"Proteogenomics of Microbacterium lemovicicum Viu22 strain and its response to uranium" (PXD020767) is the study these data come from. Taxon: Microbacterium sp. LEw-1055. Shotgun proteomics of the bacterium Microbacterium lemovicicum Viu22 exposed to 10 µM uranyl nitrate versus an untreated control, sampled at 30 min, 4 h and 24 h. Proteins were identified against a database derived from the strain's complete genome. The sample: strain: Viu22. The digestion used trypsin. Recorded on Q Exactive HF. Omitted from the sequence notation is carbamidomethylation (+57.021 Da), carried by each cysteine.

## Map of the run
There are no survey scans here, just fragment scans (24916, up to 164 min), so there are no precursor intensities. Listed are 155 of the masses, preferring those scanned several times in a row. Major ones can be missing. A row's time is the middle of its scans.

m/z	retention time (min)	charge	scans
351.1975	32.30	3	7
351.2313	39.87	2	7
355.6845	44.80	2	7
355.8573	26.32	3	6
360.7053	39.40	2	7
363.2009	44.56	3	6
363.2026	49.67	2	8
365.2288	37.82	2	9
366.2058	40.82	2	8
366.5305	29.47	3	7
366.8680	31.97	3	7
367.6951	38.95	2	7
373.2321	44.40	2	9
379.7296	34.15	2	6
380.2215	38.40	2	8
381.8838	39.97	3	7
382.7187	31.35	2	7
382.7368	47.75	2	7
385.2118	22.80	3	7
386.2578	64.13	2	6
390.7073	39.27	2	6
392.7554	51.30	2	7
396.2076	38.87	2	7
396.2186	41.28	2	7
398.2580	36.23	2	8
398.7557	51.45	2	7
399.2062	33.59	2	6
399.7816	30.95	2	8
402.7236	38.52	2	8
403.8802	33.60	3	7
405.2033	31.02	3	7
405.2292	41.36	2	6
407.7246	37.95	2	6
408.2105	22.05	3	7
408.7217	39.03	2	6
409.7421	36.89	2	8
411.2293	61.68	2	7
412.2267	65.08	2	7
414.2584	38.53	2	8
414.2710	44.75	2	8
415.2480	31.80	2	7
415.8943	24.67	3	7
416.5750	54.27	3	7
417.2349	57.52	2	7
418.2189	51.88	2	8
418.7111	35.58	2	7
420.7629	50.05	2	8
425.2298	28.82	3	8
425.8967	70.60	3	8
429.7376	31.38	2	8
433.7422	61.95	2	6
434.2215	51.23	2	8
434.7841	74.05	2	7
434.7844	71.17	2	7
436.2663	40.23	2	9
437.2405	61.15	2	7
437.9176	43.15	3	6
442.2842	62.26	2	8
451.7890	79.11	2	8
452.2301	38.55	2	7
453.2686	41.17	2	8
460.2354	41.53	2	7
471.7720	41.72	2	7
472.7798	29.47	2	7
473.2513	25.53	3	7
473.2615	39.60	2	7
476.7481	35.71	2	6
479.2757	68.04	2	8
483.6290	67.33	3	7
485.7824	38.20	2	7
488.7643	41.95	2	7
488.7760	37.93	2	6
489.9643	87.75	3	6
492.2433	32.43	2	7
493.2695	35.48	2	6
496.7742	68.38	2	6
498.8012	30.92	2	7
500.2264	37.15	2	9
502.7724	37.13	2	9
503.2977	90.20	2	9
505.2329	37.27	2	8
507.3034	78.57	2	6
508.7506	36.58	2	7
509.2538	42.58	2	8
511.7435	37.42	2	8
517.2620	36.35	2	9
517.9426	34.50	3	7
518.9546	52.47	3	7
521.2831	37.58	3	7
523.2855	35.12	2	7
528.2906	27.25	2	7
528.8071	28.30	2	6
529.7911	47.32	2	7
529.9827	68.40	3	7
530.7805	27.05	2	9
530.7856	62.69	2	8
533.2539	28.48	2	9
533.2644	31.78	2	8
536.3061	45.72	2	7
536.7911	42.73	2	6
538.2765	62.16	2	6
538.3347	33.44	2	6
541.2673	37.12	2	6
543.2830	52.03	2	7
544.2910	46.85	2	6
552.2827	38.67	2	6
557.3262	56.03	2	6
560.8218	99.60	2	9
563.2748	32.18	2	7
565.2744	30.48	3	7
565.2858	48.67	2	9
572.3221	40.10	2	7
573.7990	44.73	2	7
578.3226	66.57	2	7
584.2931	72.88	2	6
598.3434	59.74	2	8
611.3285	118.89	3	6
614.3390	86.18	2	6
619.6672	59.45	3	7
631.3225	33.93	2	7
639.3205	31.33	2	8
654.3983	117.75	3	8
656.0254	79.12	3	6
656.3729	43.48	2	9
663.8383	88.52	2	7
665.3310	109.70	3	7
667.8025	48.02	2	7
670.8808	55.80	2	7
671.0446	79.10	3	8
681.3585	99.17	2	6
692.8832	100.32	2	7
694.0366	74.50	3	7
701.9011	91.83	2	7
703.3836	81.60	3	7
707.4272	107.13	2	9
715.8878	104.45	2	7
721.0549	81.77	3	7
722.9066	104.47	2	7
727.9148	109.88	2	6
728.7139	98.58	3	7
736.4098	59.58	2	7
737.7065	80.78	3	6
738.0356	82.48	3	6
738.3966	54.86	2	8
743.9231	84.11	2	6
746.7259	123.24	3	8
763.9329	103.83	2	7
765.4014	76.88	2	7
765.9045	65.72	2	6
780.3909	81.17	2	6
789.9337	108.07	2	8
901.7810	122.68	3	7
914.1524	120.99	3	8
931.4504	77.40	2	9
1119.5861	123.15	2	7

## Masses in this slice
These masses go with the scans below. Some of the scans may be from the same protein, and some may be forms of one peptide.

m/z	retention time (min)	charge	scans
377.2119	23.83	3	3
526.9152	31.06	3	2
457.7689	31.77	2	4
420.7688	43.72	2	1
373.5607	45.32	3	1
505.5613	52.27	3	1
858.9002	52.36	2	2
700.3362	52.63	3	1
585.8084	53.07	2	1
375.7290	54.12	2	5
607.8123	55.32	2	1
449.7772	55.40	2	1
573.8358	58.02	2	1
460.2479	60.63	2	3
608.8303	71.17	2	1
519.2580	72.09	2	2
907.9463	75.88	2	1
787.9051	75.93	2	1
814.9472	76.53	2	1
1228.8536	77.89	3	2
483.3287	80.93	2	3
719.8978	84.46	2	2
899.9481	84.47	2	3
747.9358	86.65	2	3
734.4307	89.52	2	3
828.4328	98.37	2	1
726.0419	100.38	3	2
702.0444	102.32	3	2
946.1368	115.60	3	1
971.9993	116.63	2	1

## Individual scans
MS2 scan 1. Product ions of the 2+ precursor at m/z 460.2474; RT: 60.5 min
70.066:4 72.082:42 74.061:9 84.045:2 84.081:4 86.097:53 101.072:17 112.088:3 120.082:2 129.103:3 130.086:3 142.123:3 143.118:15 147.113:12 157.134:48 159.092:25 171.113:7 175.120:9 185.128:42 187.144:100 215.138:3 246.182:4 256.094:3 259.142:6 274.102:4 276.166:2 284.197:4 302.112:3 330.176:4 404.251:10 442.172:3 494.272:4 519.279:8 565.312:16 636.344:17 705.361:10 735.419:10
Assignment: TLWDSAVK
Chance of being right: 99%
Matched peaks:
mz,ion
187.144,a2
86.097,Imm-L/I
72.082,Imm-V
159.092,Imm-W
143.118,internal-AV-CO
147.113,y1
404.251,y4
705.361,y6
74.061,a1
519.279,y5
171.113,internal-AV
246.182,y2
274.102,internal-DSA
84.081,Imm-K-NH3
130.086,y1-NH3
302.112,internal-WD
215.138,b2
256.094,internal-DSA-H2O
129.103,y1-H2O
Apparently also in the isolation window: ALVAAFATR, 2+, precursor 460.27. Ions: y1 175.120, b2 185.128, y2 276.166, b3 284.197, y4 494.272, y5 565.312, y6 636.344, y7 735.419

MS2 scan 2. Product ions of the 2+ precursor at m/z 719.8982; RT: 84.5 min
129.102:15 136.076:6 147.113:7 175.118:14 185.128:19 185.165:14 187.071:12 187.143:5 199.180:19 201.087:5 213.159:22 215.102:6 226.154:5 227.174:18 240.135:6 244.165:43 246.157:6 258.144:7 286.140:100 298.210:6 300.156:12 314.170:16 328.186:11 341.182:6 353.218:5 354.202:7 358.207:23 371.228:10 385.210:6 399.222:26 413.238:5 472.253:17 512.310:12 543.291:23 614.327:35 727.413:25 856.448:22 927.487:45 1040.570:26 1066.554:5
Assignment: ADVLLAEIAANNPK
Chance of being right: 99%
Matched peaks:
mz,ion
286.140,b3
927.487,y9
244.165,y2
614.327,y6
399.222,b4
1040.570,y10
727.413,y7
543.291,y5
358.207,y3
213.159,internal-VL
856.448,y8
185.128,internal-LA
199.180,internal-LL-CO
227.174,internal-LL
472.253,y4
314.170,internal-LAE
129.102,y1-H2O
185.165,internal-VL-CO
187.071,b2
512.310,b5
328.186,internal-DVL
371.228,a4
258.144,a3
147.113,y1
215.102,internal-DV
385.210,internal-AEIA
341.182,y3-NH3
298.210,internal-LLA
201.087,internal-AE
226.154,y2-H2O

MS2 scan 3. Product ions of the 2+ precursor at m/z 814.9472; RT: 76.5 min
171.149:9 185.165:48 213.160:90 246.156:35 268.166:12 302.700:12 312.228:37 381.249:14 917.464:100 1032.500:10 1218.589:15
Assignment: VLVVSVDPGISTTDAR
Chance of being right: 90%
Matched peaks:
mz,ion
917.464,y9
213.160,b2
185.165,a2
312.228,b3
246.156,y2
1218.589,y12
268.166,internal-PGI
1032.500,y10

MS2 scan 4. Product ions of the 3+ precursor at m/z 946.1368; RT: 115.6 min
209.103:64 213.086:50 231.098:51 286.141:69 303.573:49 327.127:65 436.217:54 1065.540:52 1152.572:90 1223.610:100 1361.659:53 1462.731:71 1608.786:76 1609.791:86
Assignment: VGETGADTEIAAIFTHASGALSTSISSSR
Chance of being right: 60%
Competing matches: none of these, 40%
Matched peaks:
mz,ion
1223.610,y13
1152.572,y12
1609.791,y16 M+1
1608.786,y16
286.141,b3
209.103,internal-HA
436.217,y4
1065.540,y11

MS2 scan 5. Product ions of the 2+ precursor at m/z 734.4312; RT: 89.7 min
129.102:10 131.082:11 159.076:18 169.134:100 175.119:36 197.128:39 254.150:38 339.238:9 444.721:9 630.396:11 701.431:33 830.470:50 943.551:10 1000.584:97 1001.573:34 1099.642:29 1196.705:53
Assignment: SALPVGLEATAIVAR
Chance of being right: 99%
Matched peaks:
mz,ion
169.134,internal-PV-CO
1000.584,y10
1196.705,y12
830.470,y8
197.128,internal-PV
254.150,b3-H2O
175.119,y1
701.431,y7
1099.642,y11
159.076,b2
630.396,y6
131.082,a2
943.551,y9

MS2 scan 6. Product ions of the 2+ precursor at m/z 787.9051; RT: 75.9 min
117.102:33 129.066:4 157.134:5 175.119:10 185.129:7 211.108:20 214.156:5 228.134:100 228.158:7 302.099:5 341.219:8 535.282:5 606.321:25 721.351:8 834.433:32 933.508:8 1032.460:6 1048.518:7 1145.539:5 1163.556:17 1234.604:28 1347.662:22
Assignment: VQIADDVIDASVSSR
Chance of being right: 99%
Matched peaks:
mz,ion
228.134,b2
834.433,y8
1234.604,y12
606.321,y6
1347.662,y13
211.108,b2-NH3
1163.556,y11
175.119,y1
933.508,y9
341.219,b3
721.351,y7
1048.518,y10
185.129,internal-IA
1145.539,y11-H2O
535.282,y5
302.099,internal-ADD
157.134,internal-IA-CO

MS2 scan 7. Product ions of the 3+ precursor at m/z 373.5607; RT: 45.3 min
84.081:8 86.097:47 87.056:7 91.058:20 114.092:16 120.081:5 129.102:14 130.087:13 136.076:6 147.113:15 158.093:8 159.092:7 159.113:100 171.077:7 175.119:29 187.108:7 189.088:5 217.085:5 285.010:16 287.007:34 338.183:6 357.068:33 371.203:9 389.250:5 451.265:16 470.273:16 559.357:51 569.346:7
Assignment: VRDVVVIYR
Chance of being right: 99%
From: Magnesium transporter (MTE01_20810, A0A4Y3QL46, Microbacterium testaceum)
Matched peaks:
mz,ion
86.097,Imm-L/I
175.119,y1
470.273,b4
451.265,y3
371.203,b3
158.093,y1-NH3
569.346,b5
338.183,y2
136.076,Imm-Y
120.081,b2-NH3++

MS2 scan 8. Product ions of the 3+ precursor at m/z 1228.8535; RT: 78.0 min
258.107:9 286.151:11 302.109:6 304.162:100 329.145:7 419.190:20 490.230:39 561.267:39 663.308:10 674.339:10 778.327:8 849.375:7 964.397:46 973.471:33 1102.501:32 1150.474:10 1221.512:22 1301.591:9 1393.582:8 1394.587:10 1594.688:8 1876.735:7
Assignment: ERYVDDADWATAAEQSSEDDEAQEGNQLAADER
Chance of being right: 99%
Matched peaks:
mz,ion
304.162,y2
964.397,b8
490.230,y4
561.267,y5
973.471,y9
1102.501,y10
1221.512,b10
419.190,y3
286.151,b2
663.308,b5
1150.474,b9
1394.587,b12 M+1
674.339,y6
258.107,internal-EQ
1301.591,y12
778.327,b6
1393.582,b12
329.145,internal-AEQ
849.375,b7

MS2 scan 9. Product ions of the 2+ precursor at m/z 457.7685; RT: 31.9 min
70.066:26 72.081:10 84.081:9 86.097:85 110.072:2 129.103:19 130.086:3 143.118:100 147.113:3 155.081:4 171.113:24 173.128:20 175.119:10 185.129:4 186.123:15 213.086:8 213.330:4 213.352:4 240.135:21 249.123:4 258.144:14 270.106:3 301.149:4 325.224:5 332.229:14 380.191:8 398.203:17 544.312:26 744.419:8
Assignment: GLSLPDGKK
Chance of being right: 99%
Matched peaks:
mz,ion
143.118,a2
86.097,Imm-L/I
70.066,Imm-P
544.312,y5
171.113,b2
240.135,b3-H2O
129.103,y1-H2O
398.203,internal-PDGK
186.123,internal-GK
332.229,y3
258.144,b3
84.081,Imm-K-NH3
744.419,y7
213.086,internal-PD
301.149,internal-DGK
270.106,internal-PDG
130.086,y1-NH3
147.113,y1

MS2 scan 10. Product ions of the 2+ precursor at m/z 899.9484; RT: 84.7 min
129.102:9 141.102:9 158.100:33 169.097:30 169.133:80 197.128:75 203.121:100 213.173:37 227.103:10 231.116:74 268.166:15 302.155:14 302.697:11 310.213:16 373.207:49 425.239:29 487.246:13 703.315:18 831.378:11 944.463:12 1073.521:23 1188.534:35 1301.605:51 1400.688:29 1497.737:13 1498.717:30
Assignment: MVAPVLDEIQSENPEK
Chance of being right: 99%
Matched peaks:
mz,ion
203.121,a2
169.133,internal-PV-CO
197.128,internal-PV
231.116,b2
1301.605,y11
373.207,y3
1188.534,y10
169.097,internal-AP
1400.688,y12
425.239,internal-PVLD
1073.521,y9
703.315,y6
310.213,internal-PVL
268.166,internal-VAP
302.155,b3
487.246,y4
1497.737,y13
944.463,y8
831.378,y7
227.103,internal-PE
141.102,internal-AP-CO
129.102,y1-H2O

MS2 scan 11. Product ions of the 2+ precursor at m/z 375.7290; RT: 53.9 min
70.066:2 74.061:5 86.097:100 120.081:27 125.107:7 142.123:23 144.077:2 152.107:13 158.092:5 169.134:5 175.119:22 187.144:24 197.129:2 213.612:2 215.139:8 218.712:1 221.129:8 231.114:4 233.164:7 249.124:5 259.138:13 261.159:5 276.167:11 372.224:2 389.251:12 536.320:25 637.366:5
Assignment: no confident match

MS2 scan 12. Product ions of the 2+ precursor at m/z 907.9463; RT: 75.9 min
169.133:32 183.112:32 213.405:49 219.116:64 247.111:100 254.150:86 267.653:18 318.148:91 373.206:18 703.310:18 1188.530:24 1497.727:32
Compared with scan 10, this peptide measures about 16.00 Da heavier. Shared peaks include scan 10's y3, y6, y10 and y13. Moved by the same mass: that scan's b2 to 247.111, b3 to 318.148.
Assignment: M(+15.99)VAPVLDEIQSENPEK
Chance of being right: 90%
Matched peaks:
mz,ion
247.111,b2
318.148,b3
254.150,b3-CH4SO
219.116,a2
183.112,b2-CH4SO
1497.727,y13
1188.530,y10
703.310,y6
373.206,y3

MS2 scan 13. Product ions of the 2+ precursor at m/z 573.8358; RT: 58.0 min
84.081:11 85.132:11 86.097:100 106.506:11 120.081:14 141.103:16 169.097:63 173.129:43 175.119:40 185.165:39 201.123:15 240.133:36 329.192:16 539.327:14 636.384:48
Assignment: SIAPAAPPIPGR
Chance of being right: 90%
Matched peaks:
mz,ion
86.097,Imm-L/I
169.097,internal-AP
636.384,y6
173.129,a2
175.119,y1
240.133,internal-APA
141.103,internal-AP-CO
329.192,y3
201.123,b2
539.327,y5

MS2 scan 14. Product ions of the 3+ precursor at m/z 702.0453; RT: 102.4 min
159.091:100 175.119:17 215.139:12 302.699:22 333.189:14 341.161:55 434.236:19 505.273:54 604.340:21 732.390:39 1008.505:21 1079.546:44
Assignment: GSKVSIPGWIAFEQVATSAR
Chance of being right: 90%
From: DNA-binding protein HU 1 (hup1, A0A147F494, Microbacterium testaceum)
Matched peaks:
mz,ion
159.091,Imm-W
341.161,internal-PGW
505.273,y5
1079.546,y10
1008.505,y9
604.340,y6
434.236,y4
175.119,y1
333.189,y3

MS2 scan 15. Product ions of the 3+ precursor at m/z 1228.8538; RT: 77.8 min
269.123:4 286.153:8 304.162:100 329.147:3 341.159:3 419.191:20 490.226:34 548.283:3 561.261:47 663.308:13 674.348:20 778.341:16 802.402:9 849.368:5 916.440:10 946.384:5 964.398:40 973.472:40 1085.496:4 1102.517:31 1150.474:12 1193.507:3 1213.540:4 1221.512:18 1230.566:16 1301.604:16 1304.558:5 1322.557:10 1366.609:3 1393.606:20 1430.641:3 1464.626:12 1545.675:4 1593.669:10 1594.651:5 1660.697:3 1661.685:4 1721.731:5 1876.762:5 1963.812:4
The same precursor as scan 8 and at about the same time. The peaks in common include scan 8's y2, y3, y4, y5, y6, y9, y10 and y12.
Assignment: ERYVDDADWATAAEQSSEDDEAQEGNQLAADER
Chance of being right: 99%
Matched peaks:
mz,ion
304.162,y2
561.261,y5
973.472,y9
964.398,b8
490.226,y4
1102.517,y10
1393.606,b12
674.348,y6
419.191,y3
1221.512,b10
778.341,b6
1230.566,y11
1301.604,y12
663.308,b5
1150.474,b9
1464.626,b13
1322.557,b11
1593.669,b14
916.440,y8
802.402,y7
286.153,b2
946.384,b8-H2O
849.368,b7
1721.731,b15
1876.762,y17
1304.558,b11-H2O
1545.675,y14
1213.540,y11-NH3
1085.496,y10-NH3
269.123,b2-NH3
1963.812,y18
548.283,b4
1660.697,y15
329.147,internal-AEQ
1430.641,y13

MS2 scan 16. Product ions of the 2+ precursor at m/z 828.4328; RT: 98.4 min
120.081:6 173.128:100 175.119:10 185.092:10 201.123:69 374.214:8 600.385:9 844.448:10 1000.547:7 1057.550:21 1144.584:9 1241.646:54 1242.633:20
Assignment: SLVDPSGGVEDLLAQR
Chance of being right: 99%
Matched peaks:
mz,ion
173.128,a2
201.123,b2
1241.646,y12
1057.550,y10
175.119,y1
844.448,y7
185.092,internal-PS
1144.584,y11
600.385,y5
374.214,y3
1000.547,y9

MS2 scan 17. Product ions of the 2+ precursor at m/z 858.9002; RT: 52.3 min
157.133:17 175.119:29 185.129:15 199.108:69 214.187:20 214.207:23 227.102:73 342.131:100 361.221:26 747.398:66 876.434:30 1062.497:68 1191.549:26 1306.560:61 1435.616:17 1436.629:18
Assignment: LAPEDEGEEGESISVR
Chance of being right: 99%
Matched peaks:
mz,ion
342.131,internal-PED
227.102,internal-PE
199.108,internal-PE-CO
1062.497,y10
747.398,y7
1306.560,y12
876.434,y8
175.119,y1
361.221,y3
1191.549,y11
1436.629,y13 M+1
1435.616,y13
157.133,a2
185.129,b2

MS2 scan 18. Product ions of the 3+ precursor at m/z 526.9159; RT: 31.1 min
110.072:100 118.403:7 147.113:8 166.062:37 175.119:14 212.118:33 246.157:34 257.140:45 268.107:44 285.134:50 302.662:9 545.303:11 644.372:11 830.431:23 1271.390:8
Assignment: FHPDDHGEVVAEAR
Chance of being right: 90%
Matched peaks:
mz,ion
110.072,Imm-H
285.134,b2
257.140,a2
246.157,y2
830.431,y8
175.119,y1
545.303,y5
644.372,y6

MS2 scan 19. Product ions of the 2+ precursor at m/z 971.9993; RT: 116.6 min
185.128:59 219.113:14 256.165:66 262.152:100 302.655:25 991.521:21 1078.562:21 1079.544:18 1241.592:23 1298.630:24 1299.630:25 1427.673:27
Assignment: ALAFLEGYSGPTFVIDSR
Chance of being right: 90%
Matched peaks:
mz,ion
262.152,y2
256.165,b3
185.128,b2
1427.673,y13
1299.630,y12 M+1
1298.630,y12
1241.592,y11
991.521,y9
1078.562,y10
219.113,internal-AF

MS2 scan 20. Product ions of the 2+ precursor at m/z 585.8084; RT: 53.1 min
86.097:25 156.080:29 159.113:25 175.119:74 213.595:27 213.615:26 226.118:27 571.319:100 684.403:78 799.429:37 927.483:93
Assignment: GSVGADLPAVER
Chance of being right: 90%
Matched peaks:
mz,ion
571.319,y5
927.483,y9
684.403,y6
175.119,y1
799.429,y7
226.118,b3-H2O
86.097,Imm-L/I

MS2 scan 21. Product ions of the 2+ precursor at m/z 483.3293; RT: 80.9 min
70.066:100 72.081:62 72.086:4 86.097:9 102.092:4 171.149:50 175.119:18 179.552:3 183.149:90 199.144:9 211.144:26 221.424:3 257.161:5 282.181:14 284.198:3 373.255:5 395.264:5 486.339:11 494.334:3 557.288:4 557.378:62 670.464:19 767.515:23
Assignment: VVPIALVVR
Chance of being right: 99%
Matched peaks:
mz,ion
70.066,Imm-P
183.149,internal-PI-CO
557.378,y5
72.081,Imm-V
171.149,a2
211.144,internal-PI
767.515,y7
670.464,y6
175.119,y1
282.181,internal-PIA
486.339,y4
199.144,b2
86.097,Imm-L/I
373.255,y3
395.264,internal-PIAL
257.161,y2-NH3
494.334,internal-PIALV
284.198,internal-ALV

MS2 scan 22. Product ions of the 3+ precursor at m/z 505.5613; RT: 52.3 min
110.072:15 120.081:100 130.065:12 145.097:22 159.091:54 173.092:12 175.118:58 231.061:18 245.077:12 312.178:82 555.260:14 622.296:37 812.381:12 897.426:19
Assignment: ATDDEVAAWAGDHR via the M+1 peak
Chance of being right: 90%
Matched peaks:
mz,ion
312.178,y2
175.118,y1
159.091,Imm-W
145.097,a2
231.061,internal-DD
110.072,Imm-H
555.260,y5
173.092,b2
245.077,internal-DE
812.381,y7

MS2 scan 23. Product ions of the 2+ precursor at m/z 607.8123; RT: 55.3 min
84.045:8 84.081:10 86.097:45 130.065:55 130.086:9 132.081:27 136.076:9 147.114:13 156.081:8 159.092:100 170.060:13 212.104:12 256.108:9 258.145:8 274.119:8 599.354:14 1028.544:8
Assignment: WSVENPNLQK
Chance of being right: 90%
Matched peaks:
mz,ion
159.092,Imm-W
86.097,Imm-L/I
599.354,y5
147.114,y1
212.104,internal-NP
84.081,Imm-K-NH3
130.086,y1-NH3
256.108,b2-H2O
84.045,Imm-E-H2O
274.119,b2
258.145,y2-NH3
1028.544,y9

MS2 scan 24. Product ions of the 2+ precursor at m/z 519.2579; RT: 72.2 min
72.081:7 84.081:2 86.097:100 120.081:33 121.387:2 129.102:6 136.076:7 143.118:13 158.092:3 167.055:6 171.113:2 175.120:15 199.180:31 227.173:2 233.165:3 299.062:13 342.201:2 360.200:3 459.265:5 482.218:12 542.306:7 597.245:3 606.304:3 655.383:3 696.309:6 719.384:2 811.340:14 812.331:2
Assignment: LIDVDCFR
Chance of being right: 99%
Matched peaks:
mz,ion
86.097,Imm-L/I
120.081,Imm-F
199.180,a2
175.120,y1
811.340,y6
482.218,y3
72.081,Imm-V
696.309,y5
597.245,y4
158.092,y1-NH3
342.201,b3
227.173,b2
Apparently also in the isolation window: GLFLM(+15.99)VGQR, 2+, precursor 518.78. Ions: b2 171.113, y3 360.200, y4 459.265, y5 606.304, y6 719.384

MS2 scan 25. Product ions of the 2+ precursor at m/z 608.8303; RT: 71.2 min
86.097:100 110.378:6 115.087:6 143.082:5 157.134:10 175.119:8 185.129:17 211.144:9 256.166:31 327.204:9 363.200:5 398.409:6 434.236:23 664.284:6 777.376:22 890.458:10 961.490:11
Assignment: AAIALLDDASTR
Chance of being right: 99%
Matched peaks:
mz,ion
86.097,Imm-L/I
256.166,b3
434.236,y4
777.376,y7
185.129,internal-AI
961.490,y9
890.458,y8
157.134,internal-AI-CO
327.204,b4
175.119,y1
664.284,y6
115.087,a2
363.200,y3
143.082,b2

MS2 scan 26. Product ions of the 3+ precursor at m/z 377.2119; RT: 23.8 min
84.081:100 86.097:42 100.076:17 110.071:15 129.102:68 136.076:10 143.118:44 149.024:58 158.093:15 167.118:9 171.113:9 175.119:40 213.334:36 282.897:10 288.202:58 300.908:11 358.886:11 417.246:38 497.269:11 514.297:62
Assignment: AVKDTTPELR
Chance of being right: 99%
Matched peaks:
mz,ion
84.081,Imm-K-NH3
514.297,y4
288.202,y2
143.118,a2
86.097,Imm-L/I
175.119,y1
417.246,y3
158.093,y1-NH3
497.269,b5-H2O
171.113,b2

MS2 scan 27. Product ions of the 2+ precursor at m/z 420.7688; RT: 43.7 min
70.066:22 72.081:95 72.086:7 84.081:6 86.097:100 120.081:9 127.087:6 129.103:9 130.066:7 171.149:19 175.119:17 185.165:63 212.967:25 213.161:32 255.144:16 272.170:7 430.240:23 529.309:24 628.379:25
Assignment: VLVVSAPR
Chance of being right: 99%
Matched peaks:
mz,ion
86.097,Imm-L/I
72.081,Imm-V
185.165,a2
213.161,b2
628.379,y6
529.309,y5
430.240,y4
70.066,Imm-P
175.119,y1
255.144,y2-NH3
272.170,y2

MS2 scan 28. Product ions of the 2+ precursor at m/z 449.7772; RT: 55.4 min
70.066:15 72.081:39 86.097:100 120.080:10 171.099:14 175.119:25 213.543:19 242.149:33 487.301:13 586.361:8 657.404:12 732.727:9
Assignment: AGLAVLQAR
Chance of being right: 99%
Matched peaks:
mz,ion
86.097,Imm-L/I
72.081,Imm-V
242.149,b3
175.119,y1
487.301,y4
657.404,y6
586.361,y5

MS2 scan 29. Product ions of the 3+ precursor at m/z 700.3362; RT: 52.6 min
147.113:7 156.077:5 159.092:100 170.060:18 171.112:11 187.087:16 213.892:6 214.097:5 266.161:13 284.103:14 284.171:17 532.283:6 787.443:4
Assignment: VAWNSTGGDTDHAGVVTFHK
Chance of being right: 90%
Matched peaks:
mz,ion
159.092,Imm-W
284.171,y2
266.161,y2-H2O
171.112,b2
147.113,y1
532.283,y4
787.443,y7

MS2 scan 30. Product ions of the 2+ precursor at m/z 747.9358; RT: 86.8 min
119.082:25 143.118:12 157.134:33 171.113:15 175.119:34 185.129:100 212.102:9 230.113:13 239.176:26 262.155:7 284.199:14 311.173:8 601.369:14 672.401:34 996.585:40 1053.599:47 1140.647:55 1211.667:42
Assignment: IAVASGPNLALEIAR
Chance of being right: 99%
From: Glycerol-3-phosphate dehydrogenase [NAD(P)+] (gpsA, A0A147F724, Microbacterium testaceum)
Matched peaks:
mz,ion
185.129,b2
1140.647,y11
1053.599,y10
1211.667,y12
996.585,y9
672.401,y6
175.119,y1
157.134,a2
171.113,internal-AV
601.369,y5
284.199,b3
143.118,internal-AV-CO
212.102,internal-PN

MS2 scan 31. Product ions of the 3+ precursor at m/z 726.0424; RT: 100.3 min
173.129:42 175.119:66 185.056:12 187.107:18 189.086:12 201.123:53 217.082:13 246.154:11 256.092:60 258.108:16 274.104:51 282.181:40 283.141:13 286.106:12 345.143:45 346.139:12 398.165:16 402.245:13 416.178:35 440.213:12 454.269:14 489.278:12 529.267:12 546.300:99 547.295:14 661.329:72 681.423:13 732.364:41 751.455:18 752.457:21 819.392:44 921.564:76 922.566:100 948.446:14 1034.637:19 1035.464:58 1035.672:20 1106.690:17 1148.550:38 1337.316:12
Assignment: VSIATVEQTVISESADGSGVAR
Chance of being right: 99%
Matched peaks:
mz,ion
546.300,y6
661.329,y7
175.119,y1
1035.464,y11
201.123,internal-SI
819.392,y9
173.129,internal-SI-CO
732.364,y8
282.181,b3-H2O
1148.550,y12
187.107,b2
258.108,internal-EQ
454.269,b5-H2O
948.446,y10
402.245,y4
217.082,internal-SE
529.267,y6-NH3
189.086,internal-SE-CO
489.278,y5
246.154,y2
Apparently also in the isolation window: DSAAAIGLAAAILHR, 2+, precursor 725.41. Ions: b3 274.104, b4 345.143, b5 416.178, y7 751.455, y9 921.564

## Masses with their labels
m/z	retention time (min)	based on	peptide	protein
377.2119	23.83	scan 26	AVKDTTPELR	-
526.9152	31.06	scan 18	FHPDDHGEVVAEAR	-
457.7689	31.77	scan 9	GLSLPDGKK	-
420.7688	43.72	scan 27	VLVVSAPR	-
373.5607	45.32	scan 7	VRDVVVIYR	Magnesium transporter (A0A4Y3QL46)
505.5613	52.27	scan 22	ATDDEVAAWAGDHR via the M+1 peak	-
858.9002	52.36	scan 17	LAPEDEGEEGESISVR	-
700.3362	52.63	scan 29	VAWNSTGGDTDHAGVVTFHK	-
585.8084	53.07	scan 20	GSVGADLPAVER	-
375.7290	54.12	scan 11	no label	-
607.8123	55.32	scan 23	WSVENPNLQK	-
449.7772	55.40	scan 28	AGLAVLQAR	-
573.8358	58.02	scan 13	SIAPAAPPIPGR	-
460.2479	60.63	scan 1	TLWDSAVK	-
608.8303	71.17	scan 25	AAIALLDDASTR	-
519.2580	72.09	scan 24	LIDVDCFR	-
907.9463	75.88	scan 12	M(+15.99)VAPVLDEIQSENPEK	-
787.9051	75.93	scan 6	VQIADDVIDASVSSR	-
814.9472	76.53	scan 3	VLVVSVDPGISTTDAR	-
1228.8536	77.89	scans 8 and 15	ERYVDDADWATAAEQSSEDDEAQEGNQLAADER	-
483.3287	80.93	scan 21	VVPIALVVR	-
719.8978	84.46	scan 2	ADVLLAEIAANNPK	-
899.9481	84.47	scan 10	MVAPVLDEIQSENPEK	-
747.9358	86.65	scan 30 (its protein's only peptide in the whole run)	IAVASGPNLALEIAR	gpsA (rests on one peptide)
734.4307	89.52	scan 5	SALPVGLEATAIVAR	-
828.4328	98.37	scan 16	SLVDPSGGVEDLLAQR	-
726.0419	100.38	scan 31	VSIATVEQTVISESADGSGVAR	-
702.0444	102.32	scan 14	GSKVSIPGWIAFEQVATSAR	hup1
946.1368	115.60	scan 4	VGETGADTEIAAIFTHASGALSTSISSSR (uncertain)	-
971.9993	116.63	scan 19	ALAFLEGYSGPTFVIDSR	-